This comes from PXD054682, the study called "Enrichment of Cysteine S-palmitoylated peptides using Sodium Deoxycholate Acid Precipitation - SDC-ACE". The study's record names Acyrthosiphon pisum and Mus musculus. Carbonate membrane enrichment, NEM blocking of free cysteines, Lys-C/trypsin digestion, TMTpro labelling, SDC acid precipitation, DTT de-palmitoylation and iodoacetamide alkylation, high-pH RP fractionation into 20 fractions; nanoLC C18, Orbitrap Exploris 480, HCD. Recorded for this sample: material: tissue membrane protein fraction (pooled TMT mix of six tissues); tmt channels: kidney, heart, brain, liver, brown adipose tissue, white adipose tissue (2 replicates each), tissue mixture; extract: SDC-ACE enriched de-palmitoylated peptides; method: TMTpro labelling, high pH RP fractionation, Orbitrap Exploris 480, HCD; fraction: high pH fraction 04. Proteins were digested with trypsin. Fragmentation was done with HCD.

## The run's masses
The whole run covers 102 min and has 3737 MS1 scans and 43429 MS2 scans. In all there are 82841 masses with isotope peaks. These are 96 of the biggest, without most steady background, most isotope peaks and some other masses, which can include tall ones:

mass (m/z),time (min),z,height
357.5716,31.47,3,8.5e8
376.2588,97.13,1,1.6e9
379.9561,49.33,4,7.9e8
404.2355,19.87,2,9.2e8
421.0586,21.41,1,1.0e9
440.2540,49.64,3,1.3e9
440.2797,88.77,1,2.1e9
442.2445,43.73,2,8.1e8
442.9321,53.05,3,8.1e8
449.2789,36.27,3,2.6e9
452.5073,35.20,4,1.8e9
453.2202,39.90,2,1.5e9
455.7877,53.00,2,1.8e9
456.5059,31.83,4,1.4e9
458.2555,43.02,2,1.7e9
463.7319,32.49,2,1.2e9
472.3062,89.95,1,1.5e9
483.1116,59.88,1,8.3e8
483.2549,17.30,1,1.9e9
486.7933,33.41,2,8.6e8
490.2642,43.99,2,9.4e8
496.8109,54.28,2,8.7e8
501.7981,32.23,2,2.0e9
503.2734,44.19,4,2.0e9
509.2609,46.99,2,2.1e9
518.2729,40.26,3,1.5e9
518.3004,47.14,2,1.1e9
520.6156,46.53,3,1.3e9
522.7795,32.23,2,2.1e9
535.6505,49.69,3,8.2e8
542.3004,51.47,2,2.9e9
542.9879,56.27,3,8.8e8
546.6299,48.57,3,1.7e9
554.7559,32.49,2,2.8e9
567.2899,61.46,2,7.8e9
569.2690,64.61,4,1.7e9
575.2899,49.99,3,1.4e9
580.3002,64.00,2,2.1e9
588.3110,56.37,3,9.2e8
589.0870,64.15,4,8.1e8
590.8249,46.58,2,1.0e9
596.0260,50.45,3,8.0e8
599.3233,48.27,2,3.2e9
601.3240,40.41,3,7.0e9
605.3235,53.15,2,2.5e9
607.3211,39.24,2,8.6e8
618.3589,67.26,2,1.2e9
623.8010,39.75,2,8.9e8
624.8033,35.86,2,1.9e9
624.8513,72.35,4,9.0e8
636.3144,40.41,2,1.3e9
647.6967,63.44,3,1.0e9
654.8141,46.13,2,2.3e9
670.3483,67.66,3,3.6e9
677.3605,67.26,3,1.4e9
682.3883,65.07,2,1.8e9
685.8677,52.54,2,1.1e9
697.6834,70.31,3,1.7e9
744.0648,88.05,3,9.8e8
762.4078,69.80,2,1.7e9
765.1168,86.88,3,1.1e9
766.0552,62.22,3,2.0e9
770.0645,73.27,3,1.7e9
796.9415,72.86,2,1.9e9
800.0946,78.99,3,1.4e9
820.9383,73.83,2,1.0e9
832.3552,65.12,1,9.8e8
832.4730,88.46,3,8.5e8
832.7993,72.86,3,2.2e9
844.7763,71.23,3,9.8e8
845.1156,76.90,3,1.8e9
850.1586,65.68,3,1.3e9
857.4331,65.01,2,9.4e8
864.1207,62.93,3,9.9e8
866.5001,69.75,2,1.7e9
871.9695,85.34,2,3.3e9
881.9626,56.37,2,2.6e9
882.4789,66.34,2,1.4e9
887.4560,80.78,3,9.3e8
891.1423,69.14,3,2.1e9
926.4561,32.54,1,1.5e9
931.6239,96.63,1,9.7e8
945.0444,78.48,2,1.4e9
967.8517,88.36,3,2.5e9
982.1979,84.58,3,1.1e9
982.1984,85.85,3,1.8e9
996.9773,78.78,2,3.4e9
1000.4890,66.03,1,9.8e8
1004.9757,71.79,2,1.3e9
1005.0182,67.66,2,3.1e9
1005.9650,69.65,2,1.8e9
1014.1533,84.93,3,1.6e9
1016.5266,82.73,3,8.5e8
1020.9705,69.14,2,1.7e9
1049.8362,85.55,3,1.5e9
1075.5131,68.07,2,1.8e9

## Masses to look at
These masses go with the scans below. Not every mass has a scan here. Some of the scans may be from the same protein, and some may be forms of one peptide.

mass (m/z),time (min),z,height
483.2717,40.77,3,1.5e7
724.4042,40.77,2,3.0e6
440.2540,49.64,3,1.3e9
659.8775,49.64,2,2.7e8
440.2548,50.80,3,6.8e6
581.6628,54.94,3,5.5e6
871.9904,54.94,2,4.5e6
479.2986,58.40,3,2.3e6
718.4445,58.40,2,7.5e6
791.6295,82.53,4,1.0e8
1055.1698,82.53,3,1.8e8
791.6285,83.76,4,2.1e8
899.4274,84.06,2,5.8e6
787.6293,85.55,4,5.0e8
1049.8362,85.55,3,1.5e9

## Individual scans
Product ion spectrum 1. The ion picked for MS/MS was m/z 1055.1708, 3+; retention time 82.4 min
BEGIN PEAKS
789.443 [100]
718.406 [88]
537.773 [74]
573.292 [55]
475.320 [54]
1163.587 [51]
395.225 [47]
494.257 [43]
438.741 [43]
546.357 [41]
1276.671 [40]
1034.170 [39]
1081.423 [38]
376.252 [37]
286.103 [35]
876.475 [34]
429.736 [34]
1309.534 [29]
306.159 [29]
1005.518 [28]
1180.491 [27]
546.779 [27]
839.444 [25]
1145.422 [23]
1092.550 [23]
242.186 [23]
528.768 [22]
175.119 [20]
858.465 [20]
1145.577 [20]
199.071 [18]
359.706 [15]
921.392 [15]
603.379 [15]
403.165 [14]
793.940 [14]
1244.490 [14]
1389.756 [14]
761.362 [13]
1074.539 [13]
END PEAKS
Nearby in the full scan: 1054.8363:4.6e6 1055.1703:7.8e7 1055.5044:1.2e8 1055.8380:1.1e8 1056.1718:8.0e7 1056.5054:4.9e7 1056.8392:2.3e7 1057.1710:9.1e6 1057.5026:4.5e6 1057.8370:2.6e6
Top hit: AVAGDASESALLK[TMTpro]C[Carbamidomethyl]IEVC[Carbamidomethyl]C[Carbamidomethyl]GSVM[Oxidation]EMR - low, 55% / another sequence or form - low, 45%
From: Sodium/potassium-transporting ATPase subunit alpha-1 (Atp1a1, Q8VDN2), if the peptide is right
Fragment assignments: {"y9-CH4SO": 1081.423, "y11-CH4SO": 1309.534, "y2": 306.159, "y10-CH4SO": 1180.491, "b14^2": 839.444, "y9": 1145.422, "y1": 175.119, "y8-CH4SO": 921.392, "y10": 1244.490, "y7-CH4SO": 761.362}

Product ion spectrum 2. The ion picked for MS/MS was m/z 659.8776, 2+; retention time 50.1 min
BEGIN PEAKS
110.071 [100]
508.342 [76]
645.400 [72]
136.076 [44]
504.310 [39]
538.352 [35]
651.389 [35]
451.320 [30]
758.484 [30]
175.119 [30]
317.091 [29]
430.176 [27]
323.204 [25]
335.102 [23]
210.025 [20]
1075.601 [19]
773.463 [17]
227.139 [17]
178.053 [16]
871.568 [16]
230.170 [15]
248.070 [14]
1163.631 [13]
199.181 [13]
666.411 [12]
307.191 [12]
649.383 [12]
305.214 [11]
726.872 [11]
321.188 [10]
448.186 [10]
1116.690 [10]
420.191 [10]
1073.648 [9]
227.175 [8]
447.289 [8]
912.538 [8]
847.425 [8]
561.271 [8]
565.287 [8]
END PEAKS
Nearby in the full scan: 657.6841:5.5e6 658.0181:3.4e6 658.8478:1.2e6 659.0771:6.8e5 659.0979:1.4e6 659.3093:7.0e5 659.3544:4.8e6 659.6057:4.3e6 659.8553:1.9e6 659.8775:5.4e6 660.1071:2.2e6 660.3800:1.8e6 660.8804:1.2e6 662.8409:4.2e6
Top hit: C[Carbamidomethyl]SSILLHGK[TMTpro] - high, 99%
From: Sodium/potassium-transporting ATPase subunit alpha-1 (Atp1a1, Q8VDN2)
Fragment assignments: {"Imm-H": 110.071, "y2": 508.342, "y3": 645.400, "y1": 451.320, "y4": 758.484, "b3-H2O": 317.091, "b4-H2O": 430.176, "b3": 335.102, "y5": 871.568, "b2": 248.070, "int(IL-CO)": 199.181, "cleaved tag": 305.214, "b4": 448.186, "a4": 420.191, "int(IL)": 227.175, "b5": 561.271}

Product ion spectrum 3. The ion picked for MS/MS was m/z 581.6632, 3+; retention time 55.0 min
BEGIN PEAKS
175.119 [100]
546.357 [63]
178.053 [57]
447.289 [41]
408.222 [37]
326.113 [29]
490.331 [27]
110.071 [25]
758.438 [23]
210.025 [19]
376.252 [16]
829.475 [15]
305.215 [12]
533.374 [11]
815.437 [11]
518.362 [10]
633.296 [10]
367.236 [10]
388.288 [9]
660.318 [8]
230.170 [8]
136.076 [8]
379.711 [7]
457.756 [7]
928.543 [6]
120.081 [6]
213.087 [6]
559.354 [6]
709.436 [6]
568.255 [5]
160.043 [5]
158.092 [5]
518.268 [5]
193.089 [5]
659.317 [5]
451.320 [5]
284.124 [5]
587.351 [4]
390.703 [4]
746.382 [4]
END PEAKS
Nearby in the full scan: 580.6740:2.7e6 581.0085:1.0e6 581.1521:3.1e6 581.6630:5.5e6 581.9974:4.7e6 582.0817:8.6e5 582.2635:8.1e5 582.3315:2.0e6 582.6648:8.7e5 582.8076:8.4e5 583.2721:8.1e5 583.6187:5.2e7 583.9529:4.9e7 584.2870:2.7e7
Top hit: [TMTpro]-AAVPDAVGK[TMTpro]C[Trioxidation]R - fairly high, 90%
From: Sodium/potassium-transporting ATPase subunit alpha-1 (Atp1a1, Q8VDN2) (or a close relative)
Fragment assignments: {"y1": 175.119, "b3": 546.357, "b2": 447.289, "y4^2": 408.222, "y2": 326.113, "int(GK[TMTpro])": 490.331, "b5": 758.438, "b1": 376.252, "b6": 829.475, "cleaved tag": 305.215, "y4": 815.437, "a3": 518.362, "y3^2": 379.711, "y5^2": 457.756, "b7": 928.543, "int(PD)": 213.087, "b9^2": 709.436, "y1-NH3": 158.092, "int(PDA)": 284.124}

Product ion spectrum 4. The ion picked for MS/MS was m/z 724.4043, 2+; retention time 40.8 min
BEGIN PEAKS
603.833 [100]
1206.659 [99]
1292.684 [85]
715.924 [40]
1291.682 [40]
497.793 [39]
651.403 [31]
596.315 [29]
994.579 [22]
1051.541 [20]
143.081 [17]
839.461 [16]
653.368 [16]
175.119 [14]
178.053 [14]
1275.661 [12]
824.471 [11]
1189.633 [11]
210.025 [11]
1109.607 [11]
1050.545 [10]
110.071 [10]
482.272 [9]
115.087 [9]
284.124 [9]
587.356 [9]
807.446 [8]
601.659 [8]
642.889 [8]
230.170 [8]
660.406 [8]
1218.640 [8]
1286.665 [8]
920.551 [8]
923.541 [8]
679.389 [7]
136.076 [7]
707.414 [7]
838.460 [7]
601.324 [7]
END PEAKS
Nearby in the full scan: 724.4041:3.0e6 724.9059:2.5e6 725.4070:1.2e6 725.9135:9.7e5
Top hit: AAVPDAVGK[TMTpro]C[Carbamidomethyl]R - high, 99%
From: Sodium/potassium-transporting ATPase subunit alpha-1 (Atp1a1, Q8VDN2) (or a close relative)
Fragment assignments: {"y8^2": 603.833, "y8": 1206.659, "y6^2": 497.793, "y6": 994.579, "b2": 143.081, "y9^2": 653.368, "y1": 175.119, "y4": 824.471, "y8-NH3": 1189.633, "y7": 1109.607, "a2": 115.087, "int(PDA)": 284.124, "y4-NH3": 807.446, "y5": 923.541}

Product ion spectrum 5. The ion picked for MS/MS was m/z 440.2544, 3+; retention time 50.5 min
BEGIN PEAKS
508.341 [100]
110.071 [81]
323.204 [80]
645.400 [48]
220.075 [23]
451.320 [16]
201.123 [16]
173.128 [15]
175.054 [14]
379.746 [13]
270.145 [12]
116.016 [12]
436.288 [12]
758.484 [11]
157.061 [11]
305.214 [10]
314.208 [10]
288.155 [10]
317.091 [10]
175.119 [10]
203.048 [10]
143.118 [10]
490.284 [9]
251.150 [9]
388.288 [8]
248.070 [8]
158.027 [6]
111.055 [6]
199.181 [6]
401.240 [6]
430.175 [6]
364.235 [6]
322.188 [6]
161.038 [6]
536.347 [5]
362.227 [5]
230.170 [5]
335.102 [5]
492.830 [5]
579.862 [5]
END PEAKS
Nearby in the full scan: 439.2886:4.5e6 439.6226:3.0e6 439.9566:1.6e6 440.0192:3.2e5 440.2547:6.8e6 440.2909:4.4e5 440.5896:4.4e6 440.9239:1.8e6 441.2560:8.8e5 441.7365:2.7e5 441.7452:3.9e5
Same neutral mass as scan 2, at another charge and at about the same time. The peaks in common include scan 2's b2, b3, y1, y2, y3 and y4.
Top hit: C[Carbamidomethyl]SSILLHGK[TMTpro] - high, 99%
From: Sodium/potassium-transporting ATPase subunit alpha-1 (Atp1a1, Q8VDN2)
Fragment assignments: {"y2": 508.341, "Imm-H": 110.071, "y3^2": 323.204, "y3": 645.400, "a2": 220.075, "y1": 451.320, "int(SI)": 201.123, "int(SI-CO)": 173.128, "y4^2": 379.746, "int(SSI-H2O)": 270.145, "y5^2": 436.288, "y4": 758.484, "cleaved tag": 305.214, "int(SIL)": 314.208, "int(SSI)": 288.155, "b3-H2O": 317.091, "int(LH)": 251.150, "b2": 248.070, "int(SSIL)": 401.240, "b4-H2O": 430.175, "int(LLH)": 364.235, "y7^2": 536.347, "b3": 335.102, "y6^2": 492.830, "y8^2": 579.862}

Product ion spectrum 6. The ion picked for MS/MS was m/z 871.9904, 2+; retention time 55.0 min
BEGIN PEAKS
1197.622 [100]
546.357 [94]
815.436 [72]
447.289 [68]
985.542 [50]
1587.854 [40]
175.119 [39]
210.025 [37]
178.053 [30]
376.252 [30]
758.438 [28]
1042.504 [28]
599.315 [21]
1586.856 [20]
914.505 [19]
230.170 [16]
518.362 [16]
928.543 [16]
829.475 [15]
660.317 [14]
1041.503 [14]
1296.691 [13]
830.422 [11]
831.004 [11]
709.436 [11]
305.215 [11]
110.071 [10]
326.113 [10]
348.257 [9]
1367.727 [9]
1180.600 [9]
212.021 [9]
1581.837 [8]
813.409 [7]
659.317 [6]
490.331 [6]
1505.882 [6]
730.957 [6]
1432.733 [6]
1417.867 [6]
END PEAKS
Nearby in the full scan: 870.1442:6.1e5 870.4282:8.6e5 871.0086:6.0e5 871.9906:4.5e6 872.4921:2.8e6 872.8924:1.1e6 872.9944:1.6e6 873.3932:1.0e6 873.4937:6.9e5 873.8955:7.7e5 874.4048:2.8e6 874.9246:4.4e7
The same neutral mass as scan 3, at another charge and at about the same time. The peaks in common include scan 3's b3, b5, b6, b7, b9^2, y1, y2 and y4.
Top hit: [TMTpro]-AAVPDAVGK[TMTpro]C[Trioxidation]R - fairly high, 90%
From: Sodium/potassium-transporting ATPase subunit alpha-1 (Atp1a1, Q8VDN2) (or a close relative)
Fragment assignments: {"y8": 1197.622, "b3": 546.357, "y4": 815.436, "b2": 447.289, "y6": 985.542, "y1": 175.119, "b1": 376.252, "b5": 758.438, "y8^2": 599.315, "y5": 914.505, "a3": 518.362, "b7": 928.543, "b6": 829.475, "y9": 1296.691, "b9^2": 709.436, "cleaved tag": 305.215, "y2": 326.113, "a1": 348.257, "y10": 1367.727, "y8-NH3": 1180.600, "int(GK[TMTpro])": 490.331, "b9": 1417.867}

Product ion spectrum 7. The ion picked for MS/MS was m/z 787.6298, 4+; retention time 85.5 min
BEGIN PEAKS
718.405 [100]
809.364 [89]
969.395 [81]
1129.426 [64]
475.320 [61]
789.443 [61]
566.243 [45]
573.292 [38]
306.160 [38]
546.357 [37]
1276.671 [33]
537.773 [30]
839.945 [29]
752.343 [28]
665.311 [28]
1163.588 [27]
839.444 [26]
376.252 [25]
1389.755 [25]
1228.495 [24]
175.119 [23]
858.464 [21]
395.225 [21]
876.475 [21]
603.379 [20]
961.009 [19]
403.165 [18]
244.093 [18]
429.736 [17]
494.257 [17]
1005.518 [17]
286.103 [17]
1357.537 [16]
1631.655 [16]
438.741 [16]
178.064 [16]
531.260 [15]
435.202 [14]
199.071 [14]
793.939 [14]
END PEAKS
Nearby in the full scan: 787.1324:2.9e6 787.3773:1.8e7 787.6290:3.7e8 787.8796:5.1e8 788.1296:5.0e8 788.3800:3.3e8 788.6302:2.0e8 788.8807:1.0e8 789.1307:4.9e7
Top hit: AVAGDASESALLK[TMTpro]C[Carbamidomethyl]IEVC[Carbamidomethyl]C[Carbamidomethyl]GSVMEMR - fairly high, 90%
From: Sodium/potassium-transporting ATPase subunit alpha-1 (Atp1a1, Q8VDN2)
Fragment assignments: {"y7": 809.364, "y8": 969.395, "y9": 1129.426, "y4": 566.243, "y2": 306.160, "b14^2 M+1": 839.945, "y6": 752.343, "y5": 665.311, "b14^2": 839.444, "y10": 1228.495, "y1": 175.119, "int(C[Carbamidomethyl]IE)": 403.165, "int(AGD)": 244.093, "y11": 1357.537, "y3": 435.202}

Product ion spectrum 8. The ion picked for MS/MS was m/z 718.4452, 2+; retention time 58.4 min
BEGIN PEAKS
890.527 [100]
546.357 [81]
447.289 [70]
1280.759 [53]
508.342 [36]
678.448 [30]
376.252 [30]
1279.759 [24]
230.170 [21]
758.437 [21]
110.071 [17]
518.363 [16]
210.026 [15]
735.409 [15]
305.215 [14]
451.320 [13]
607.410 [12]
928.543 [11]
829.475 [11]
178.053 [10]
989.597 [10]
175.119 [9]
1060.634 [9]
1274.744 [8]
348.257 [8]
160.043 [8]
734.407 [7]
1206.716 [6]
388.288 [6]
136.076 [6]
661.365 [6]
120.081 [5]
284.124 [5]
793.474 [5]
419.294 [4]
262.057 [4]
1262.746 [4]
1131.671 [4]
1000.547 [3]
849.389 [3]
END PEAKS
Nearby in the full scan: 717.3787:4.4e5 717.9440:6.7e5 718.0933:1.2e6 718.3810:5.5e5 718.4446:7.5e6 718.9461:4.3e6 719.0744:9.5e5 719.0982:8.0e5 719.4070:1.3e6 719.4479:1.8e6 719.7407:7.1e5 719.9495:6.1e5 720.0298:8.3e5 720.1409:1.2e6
Compared with scan 6, the neutral mass is about 307.09 Da lighter. Shared peaks include scan 6's b1, b2, b3, b5, b6 and b7. Moved by the same mass: that scan's y4 to 508.342 (y2 here), y5 to 607.410 (y3 here), y6 to 678.448 (y4 here), y8 to 890.527 (y6 here), y9 to 989.597 (y7 here).
Top hit: [TMTpro]-AAVPDAVGK[TMTpro] - high, 99%
From: Sodium/potassium-transporting ATPase subunit alpha-1 (Atp1a1, Q8VDN2) (or a close relative)
Fragment assignments: {"y6": 890.527, "b3": 546.357, "b2": 447.289, "y2": 508.342, "y4": 678.448, "b1": 376.252, "b5": 758.437, "a3": 518.363, "cleaved tag": 305.215, "y1": 451.320, "y3": 607.410, "b7": 928.543, "b6": 829.475, "y7": 989.597, "y8": 1060.634, "a1": 348.257, "int(PDA)": 284.124, "y5": 793.474, "a2": 419.294}

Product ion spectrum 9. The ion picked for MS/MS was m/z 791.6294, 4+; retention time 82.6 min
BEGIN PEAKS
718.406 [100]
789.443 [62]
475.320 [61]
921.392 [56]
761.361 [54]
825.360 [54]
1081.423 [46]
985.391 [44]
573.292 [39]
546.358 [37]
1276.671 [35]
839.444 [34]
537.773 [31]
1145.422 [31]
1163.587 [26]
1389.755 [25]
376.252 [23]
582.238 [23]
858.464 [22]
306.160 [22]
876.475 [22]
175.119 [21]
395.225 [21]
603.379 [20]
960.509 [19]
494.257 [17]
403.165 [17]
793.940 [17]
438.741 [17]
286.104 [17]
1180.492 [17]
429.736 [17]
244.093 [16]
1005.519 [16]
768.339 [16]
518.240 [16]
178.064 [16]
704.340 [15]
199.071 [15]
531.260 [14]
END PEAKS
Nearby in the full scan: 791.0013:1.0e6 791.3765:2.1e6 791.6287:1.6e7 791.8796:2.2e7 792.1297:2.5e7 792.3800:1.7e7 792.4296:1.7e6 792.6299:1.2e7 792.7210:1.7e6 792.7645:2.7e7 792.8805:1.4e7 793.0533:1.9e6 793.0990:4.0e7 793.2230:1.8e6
Compared with scan 7, this peptide measures about 16.00 Da heavier. Shared peaks include that scan's b14^2, y1 and y2. Moved by the same mass: scan 7's y4 to 582.238, y6 to 768.339, y7 to 825.360, y8 to 985.391, y9 to 1145.422.
Top hit: AVAGDASESALLK[TMTpro]C[Carbamidomethyl]IEVC[Carbamidomethyl]C[Carbamidomethyl]GSVM[Oxidation]EMR - medium, 80% / AVAGDASESALLK[TMTpro]C[Carbamidomethyl]IEVC[Carbamidomethyl]C[Carbamidomethyl]GSVMEM[Oxidation]R - very low, 10%
The site of the modification is ambiguous.
From: Sodium/potassium-transporting ATPase subunit alpha-1 (Atp1a1, Q8VDN2)
Fragment assignments (top candidate): {"y8-CH4SO": 921.392, "y7-CH4SO": 761.361, "y7": 825.360, "y9-CH4SO": 1081.423, "y8": 985.391, "b14^2": 839.444, "y9": 1145.422, "y4": 582.238, "y2": 306.160, "y1": 175.119, "b16^2": 960.509, "int(C[Carbamidomethyl]IE)": 403.165, "y10-CH4SO": 1180.492, "int(AGD)": 244.093, "y6": 768.339, "y4-CH4SO": 518.240, "y6-CH4SO": 704.340}

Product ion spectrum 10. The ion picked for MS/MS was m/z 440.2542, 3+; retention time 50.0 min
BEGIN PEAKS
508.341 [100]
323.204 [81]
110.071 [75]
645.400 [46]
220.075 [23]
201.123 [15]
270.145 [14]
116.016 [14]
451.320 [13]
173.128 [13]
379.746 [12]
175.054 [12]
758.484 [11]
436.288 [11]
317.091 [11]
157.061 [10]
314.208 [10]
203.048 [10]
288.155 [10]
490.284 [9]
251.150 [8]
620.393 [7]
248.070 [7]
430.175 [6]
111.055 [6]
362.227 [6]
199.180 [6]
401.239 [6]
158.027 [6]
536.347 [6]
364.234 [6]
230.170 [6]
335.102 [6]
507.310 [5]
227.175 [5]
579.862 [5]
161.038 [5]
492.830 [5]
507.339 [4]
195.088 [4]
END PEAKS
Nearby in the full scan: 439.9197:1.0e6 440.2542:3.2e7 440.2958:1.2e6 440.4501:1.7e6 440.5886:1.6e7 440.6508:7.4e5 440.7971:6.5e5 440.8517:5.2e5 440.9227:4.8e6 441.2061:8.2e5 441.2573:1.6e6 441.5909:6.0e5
Same neutral mass as scan 2, at another charge and at about the same time. Recurring here: that scan's b2, b3, y1, y2, y3 and y4.
Top hit: C[Carbamidomethyl]SSILLHGK[TMTpro] - high, 99%
From: Sodium/potassium-transporting ATPase subunit alpha-1 (Atp1a1, Q8VDN2)
Fragment assignments: {"y2": 508.341, "y3^2": 323.204, "Imm-H": 110.071, "y3": 645.400, "a2": 220.075, "int(SI)": 201.123, "int(SSI-H2O)": 270.145, "y1": 451.320, "int(SI-CO)": 173.128, "y4^2": 379.746, "y4": 758.484, "y5^2": 436.288, "b3-H2O": 317.091, "int(SIL)": 314.208, "int(SSI)": 288.155, "int(LH)": 251.150, "b2": 248.070, "b4-H2O": 430.175, "int(IL-CO)": 199.180, "int(SSIL)": 401.239, "y7^2": 536.347, "int(LLH)": 364.234, "b3": 335.102, "int(IL)": 227.175, "y8^2": 579.862, "y6^2": 492.830, "int(HG)": 195.088}

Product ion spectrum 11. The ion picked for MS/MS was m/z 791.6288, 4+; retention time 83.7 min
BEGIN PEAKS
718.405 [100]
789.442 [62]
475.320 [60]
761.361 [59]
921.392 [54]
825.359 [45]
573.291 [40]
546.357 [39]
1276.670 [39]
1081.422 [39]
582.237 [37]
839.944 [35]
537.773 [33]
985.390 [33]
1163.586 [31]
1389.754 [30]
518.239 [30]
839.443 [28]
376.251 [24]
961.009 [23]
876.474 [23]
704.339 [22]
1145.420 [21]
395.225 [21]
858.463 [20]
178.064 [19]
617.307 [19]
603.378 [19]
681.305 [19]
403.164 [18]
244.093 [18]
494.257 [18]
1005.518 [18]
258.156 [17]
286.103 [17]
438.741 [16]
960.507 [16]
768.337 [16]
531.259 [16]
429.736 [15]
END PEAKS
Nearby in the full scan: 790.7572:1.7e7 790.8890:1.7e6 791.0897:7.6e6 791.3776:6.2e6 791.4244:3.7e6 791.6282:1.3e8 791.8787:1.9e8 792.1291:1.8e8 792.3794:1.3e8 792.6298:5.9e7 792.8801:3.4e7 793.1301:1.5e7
Against scan 7, the neutral mass is about 16.00 Da heavier. Recurring here: that scan's b14^2. Moved by the same mass: scan 7's y4 to 582.237, y5 to 681.305, y6 to 768.337, y7 to 825.359, y8 to 985.390.
Top hit: AVAGDASESALLK[TMTpro]C[Carbamidomethyl]IEVC[Carbamidomethyl]C[Carbamidomethyl]GSVMEM[Oxidation]R - low, 60% / AVAGDASESALLK[TMTpro]C[Carbamidomethyl]IEVC[Carbamidomethyl]C[Carbamidomethyl]GSVM[Oxidation]EMR - very low, 30%
The site of the modification is ambiguous.
From: Sodium/potassium-transporting ATPase subunit alpha-1 (Atp1a1, Q8VDN2)
Fragment assignments (top candidate): {"y7-CH4SO": 761.361, "y8-CH4SO": 921.392, "y7": 825.359, "y9-CH4SO": 1081.422, "y4": 582.237, "b14^2 M+1": 839.944, "y8": 985.390, "y4-CH4SO": 518.239, "b14^2": 839.443, "b16^2 M+1": 961.009, "y6-CH4SO": 704.339, "y9": 1145.420, "y5-CH4SO": 617.307, "y5": 681.305, "y2-CH4SO": 258.156, "b16^2": 960.507, "y6": 768.337}

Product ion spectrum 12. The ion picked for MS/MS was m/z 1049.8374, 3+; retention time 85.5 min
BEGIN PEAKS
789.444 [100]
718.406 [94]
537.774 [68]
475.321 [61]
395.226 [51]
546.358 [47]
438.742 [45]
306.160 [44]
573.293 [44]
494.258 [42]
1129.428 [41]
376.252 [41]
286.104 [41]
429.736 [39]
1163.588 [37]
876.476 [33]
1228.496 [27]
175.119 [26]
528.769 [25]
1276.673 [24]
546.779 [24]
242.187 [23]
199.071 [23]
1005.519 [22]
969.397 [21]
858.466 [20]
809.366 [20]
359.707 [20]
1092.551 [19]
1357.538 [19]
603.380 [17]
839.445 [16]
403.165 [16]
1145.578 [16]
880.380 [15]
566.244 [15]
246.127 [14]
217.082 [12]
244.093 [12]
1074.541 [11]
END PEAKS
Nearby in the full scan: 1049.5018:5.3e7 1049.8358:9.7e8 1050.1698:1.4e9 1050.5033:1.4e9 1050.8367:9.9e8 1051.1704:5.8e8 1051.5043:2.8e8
Same neutral mass as scan 7, in a different charge state and at about the same time. Shared peaks include scan 7's y1, y2, y4, y7, y8, y9, y10 and y11.
Top hit: AVAGDASESALLK[TMTpro]C[Carbamidomethyl]IEVC[Carbamidomethyl]C[Carbamidomethyl]GSVMEMR - fairly high, 90%
From: Sodium/potassium-transporting ATPase subunit alpha-1 (Atp1a1, Q8VDN2)
Fragment assignments: {"y2": 306.160, "y9": 1129.428, "y10": 1228.496, "y1": 175.119, "y8": 969.397, "y7": 809.366, "y11": 1357.538, "b14^2": 839.445, "y4": 566.244}

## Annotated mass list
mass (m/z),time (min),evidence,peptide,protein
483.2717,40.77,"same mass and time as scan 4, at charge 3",AAVPDAVGK[TMTpro]C[Carbamidomethyl]R,Atp1a1 (or a close relative)
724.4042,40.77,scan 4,AAVPDAVGK[TMTpro]C[Carbamidomethyl]R,Atp1a1 (or a close relative)
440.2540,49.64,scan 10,C[Carbamidomethyl]SSILLHGK[TMTpro],Atp1a1
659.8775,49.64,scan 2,C[Carbamidomethyl]SSILLHGK[TMTpro],Atp1a1
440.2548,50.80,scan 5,C[Carbamidomethyl]SSILLHGK[TMTpro],Atp1a1
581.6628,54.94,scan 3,[TMTpro]-AAVPDAVGK[TMTpro]C[Trioxidation]R,Atp1a1 (or a close relative)
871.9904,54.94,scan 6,[TMTpro]-AAVPDAVGK[TMTpro]C[Trioxidation]R,Atp1a1 (or a close relative)
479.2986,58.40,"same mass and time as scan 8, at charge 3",[TMTpro]-AAVPDAVGK[TMTpro],Atp1a1 (or a close relative)
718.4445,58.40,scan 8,[TMTpro]-AAVPDAVGK[TMTpro],Atp1a1 (or a close relative)
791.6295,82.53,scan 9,AVAGDASESALLK[TMTpro]C[Carbamidomethyl]IEVC[Carbamidomethyl]C[Carbamidomethyl]GSVM[Oxidation]EMR (site uncertain),Atp1a1
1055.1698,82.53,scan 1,AVAGDASESALLK[TMTpro]C[Carbamidomethyl]IEVC[Carbamidomethyl]C[Carbamidomethyl]GSVM[Oxidation]EMR (uncertain),"Atp1a1, if the peptide is right"
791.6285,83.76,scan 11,AVAGDASESALLK[TMTpro]C[Carbamidomethyl]IEVC[Carbamidomethyl]C[Carbamidomethyl]GSVMEM[Oxidation]R (site uncertain),Atp1a1
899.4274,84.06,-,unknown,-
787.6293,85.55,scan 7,AVAGDASESALLK[TMTpro]C[Carbamidomethyl]IEVC[Carbamidomethyl]C[Carbamidomethyl]GSVMEMR,Atp1a1
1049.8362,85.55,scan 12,AVAGDASESALLK[TMTpro]C[Carbamidomethyl]IEVC[Carbamidomethyl]C[Carbamidomethyl]GSVMEMR,Atp1a1

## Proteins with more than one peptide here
- Scans 2, 3, 4, 5, 6, 7, 8, 9, 10, 11 and 12: 4 peptides of Sodium/potassium-transporting ATPase subunit alpha-1 (Atp1a1, Q8VDN2). These scans cover residues 446-471, 518-526 and 597-607 of its 1023 residues. 2 of the peptides could also come from a close relative. Scan 1 may belong here too.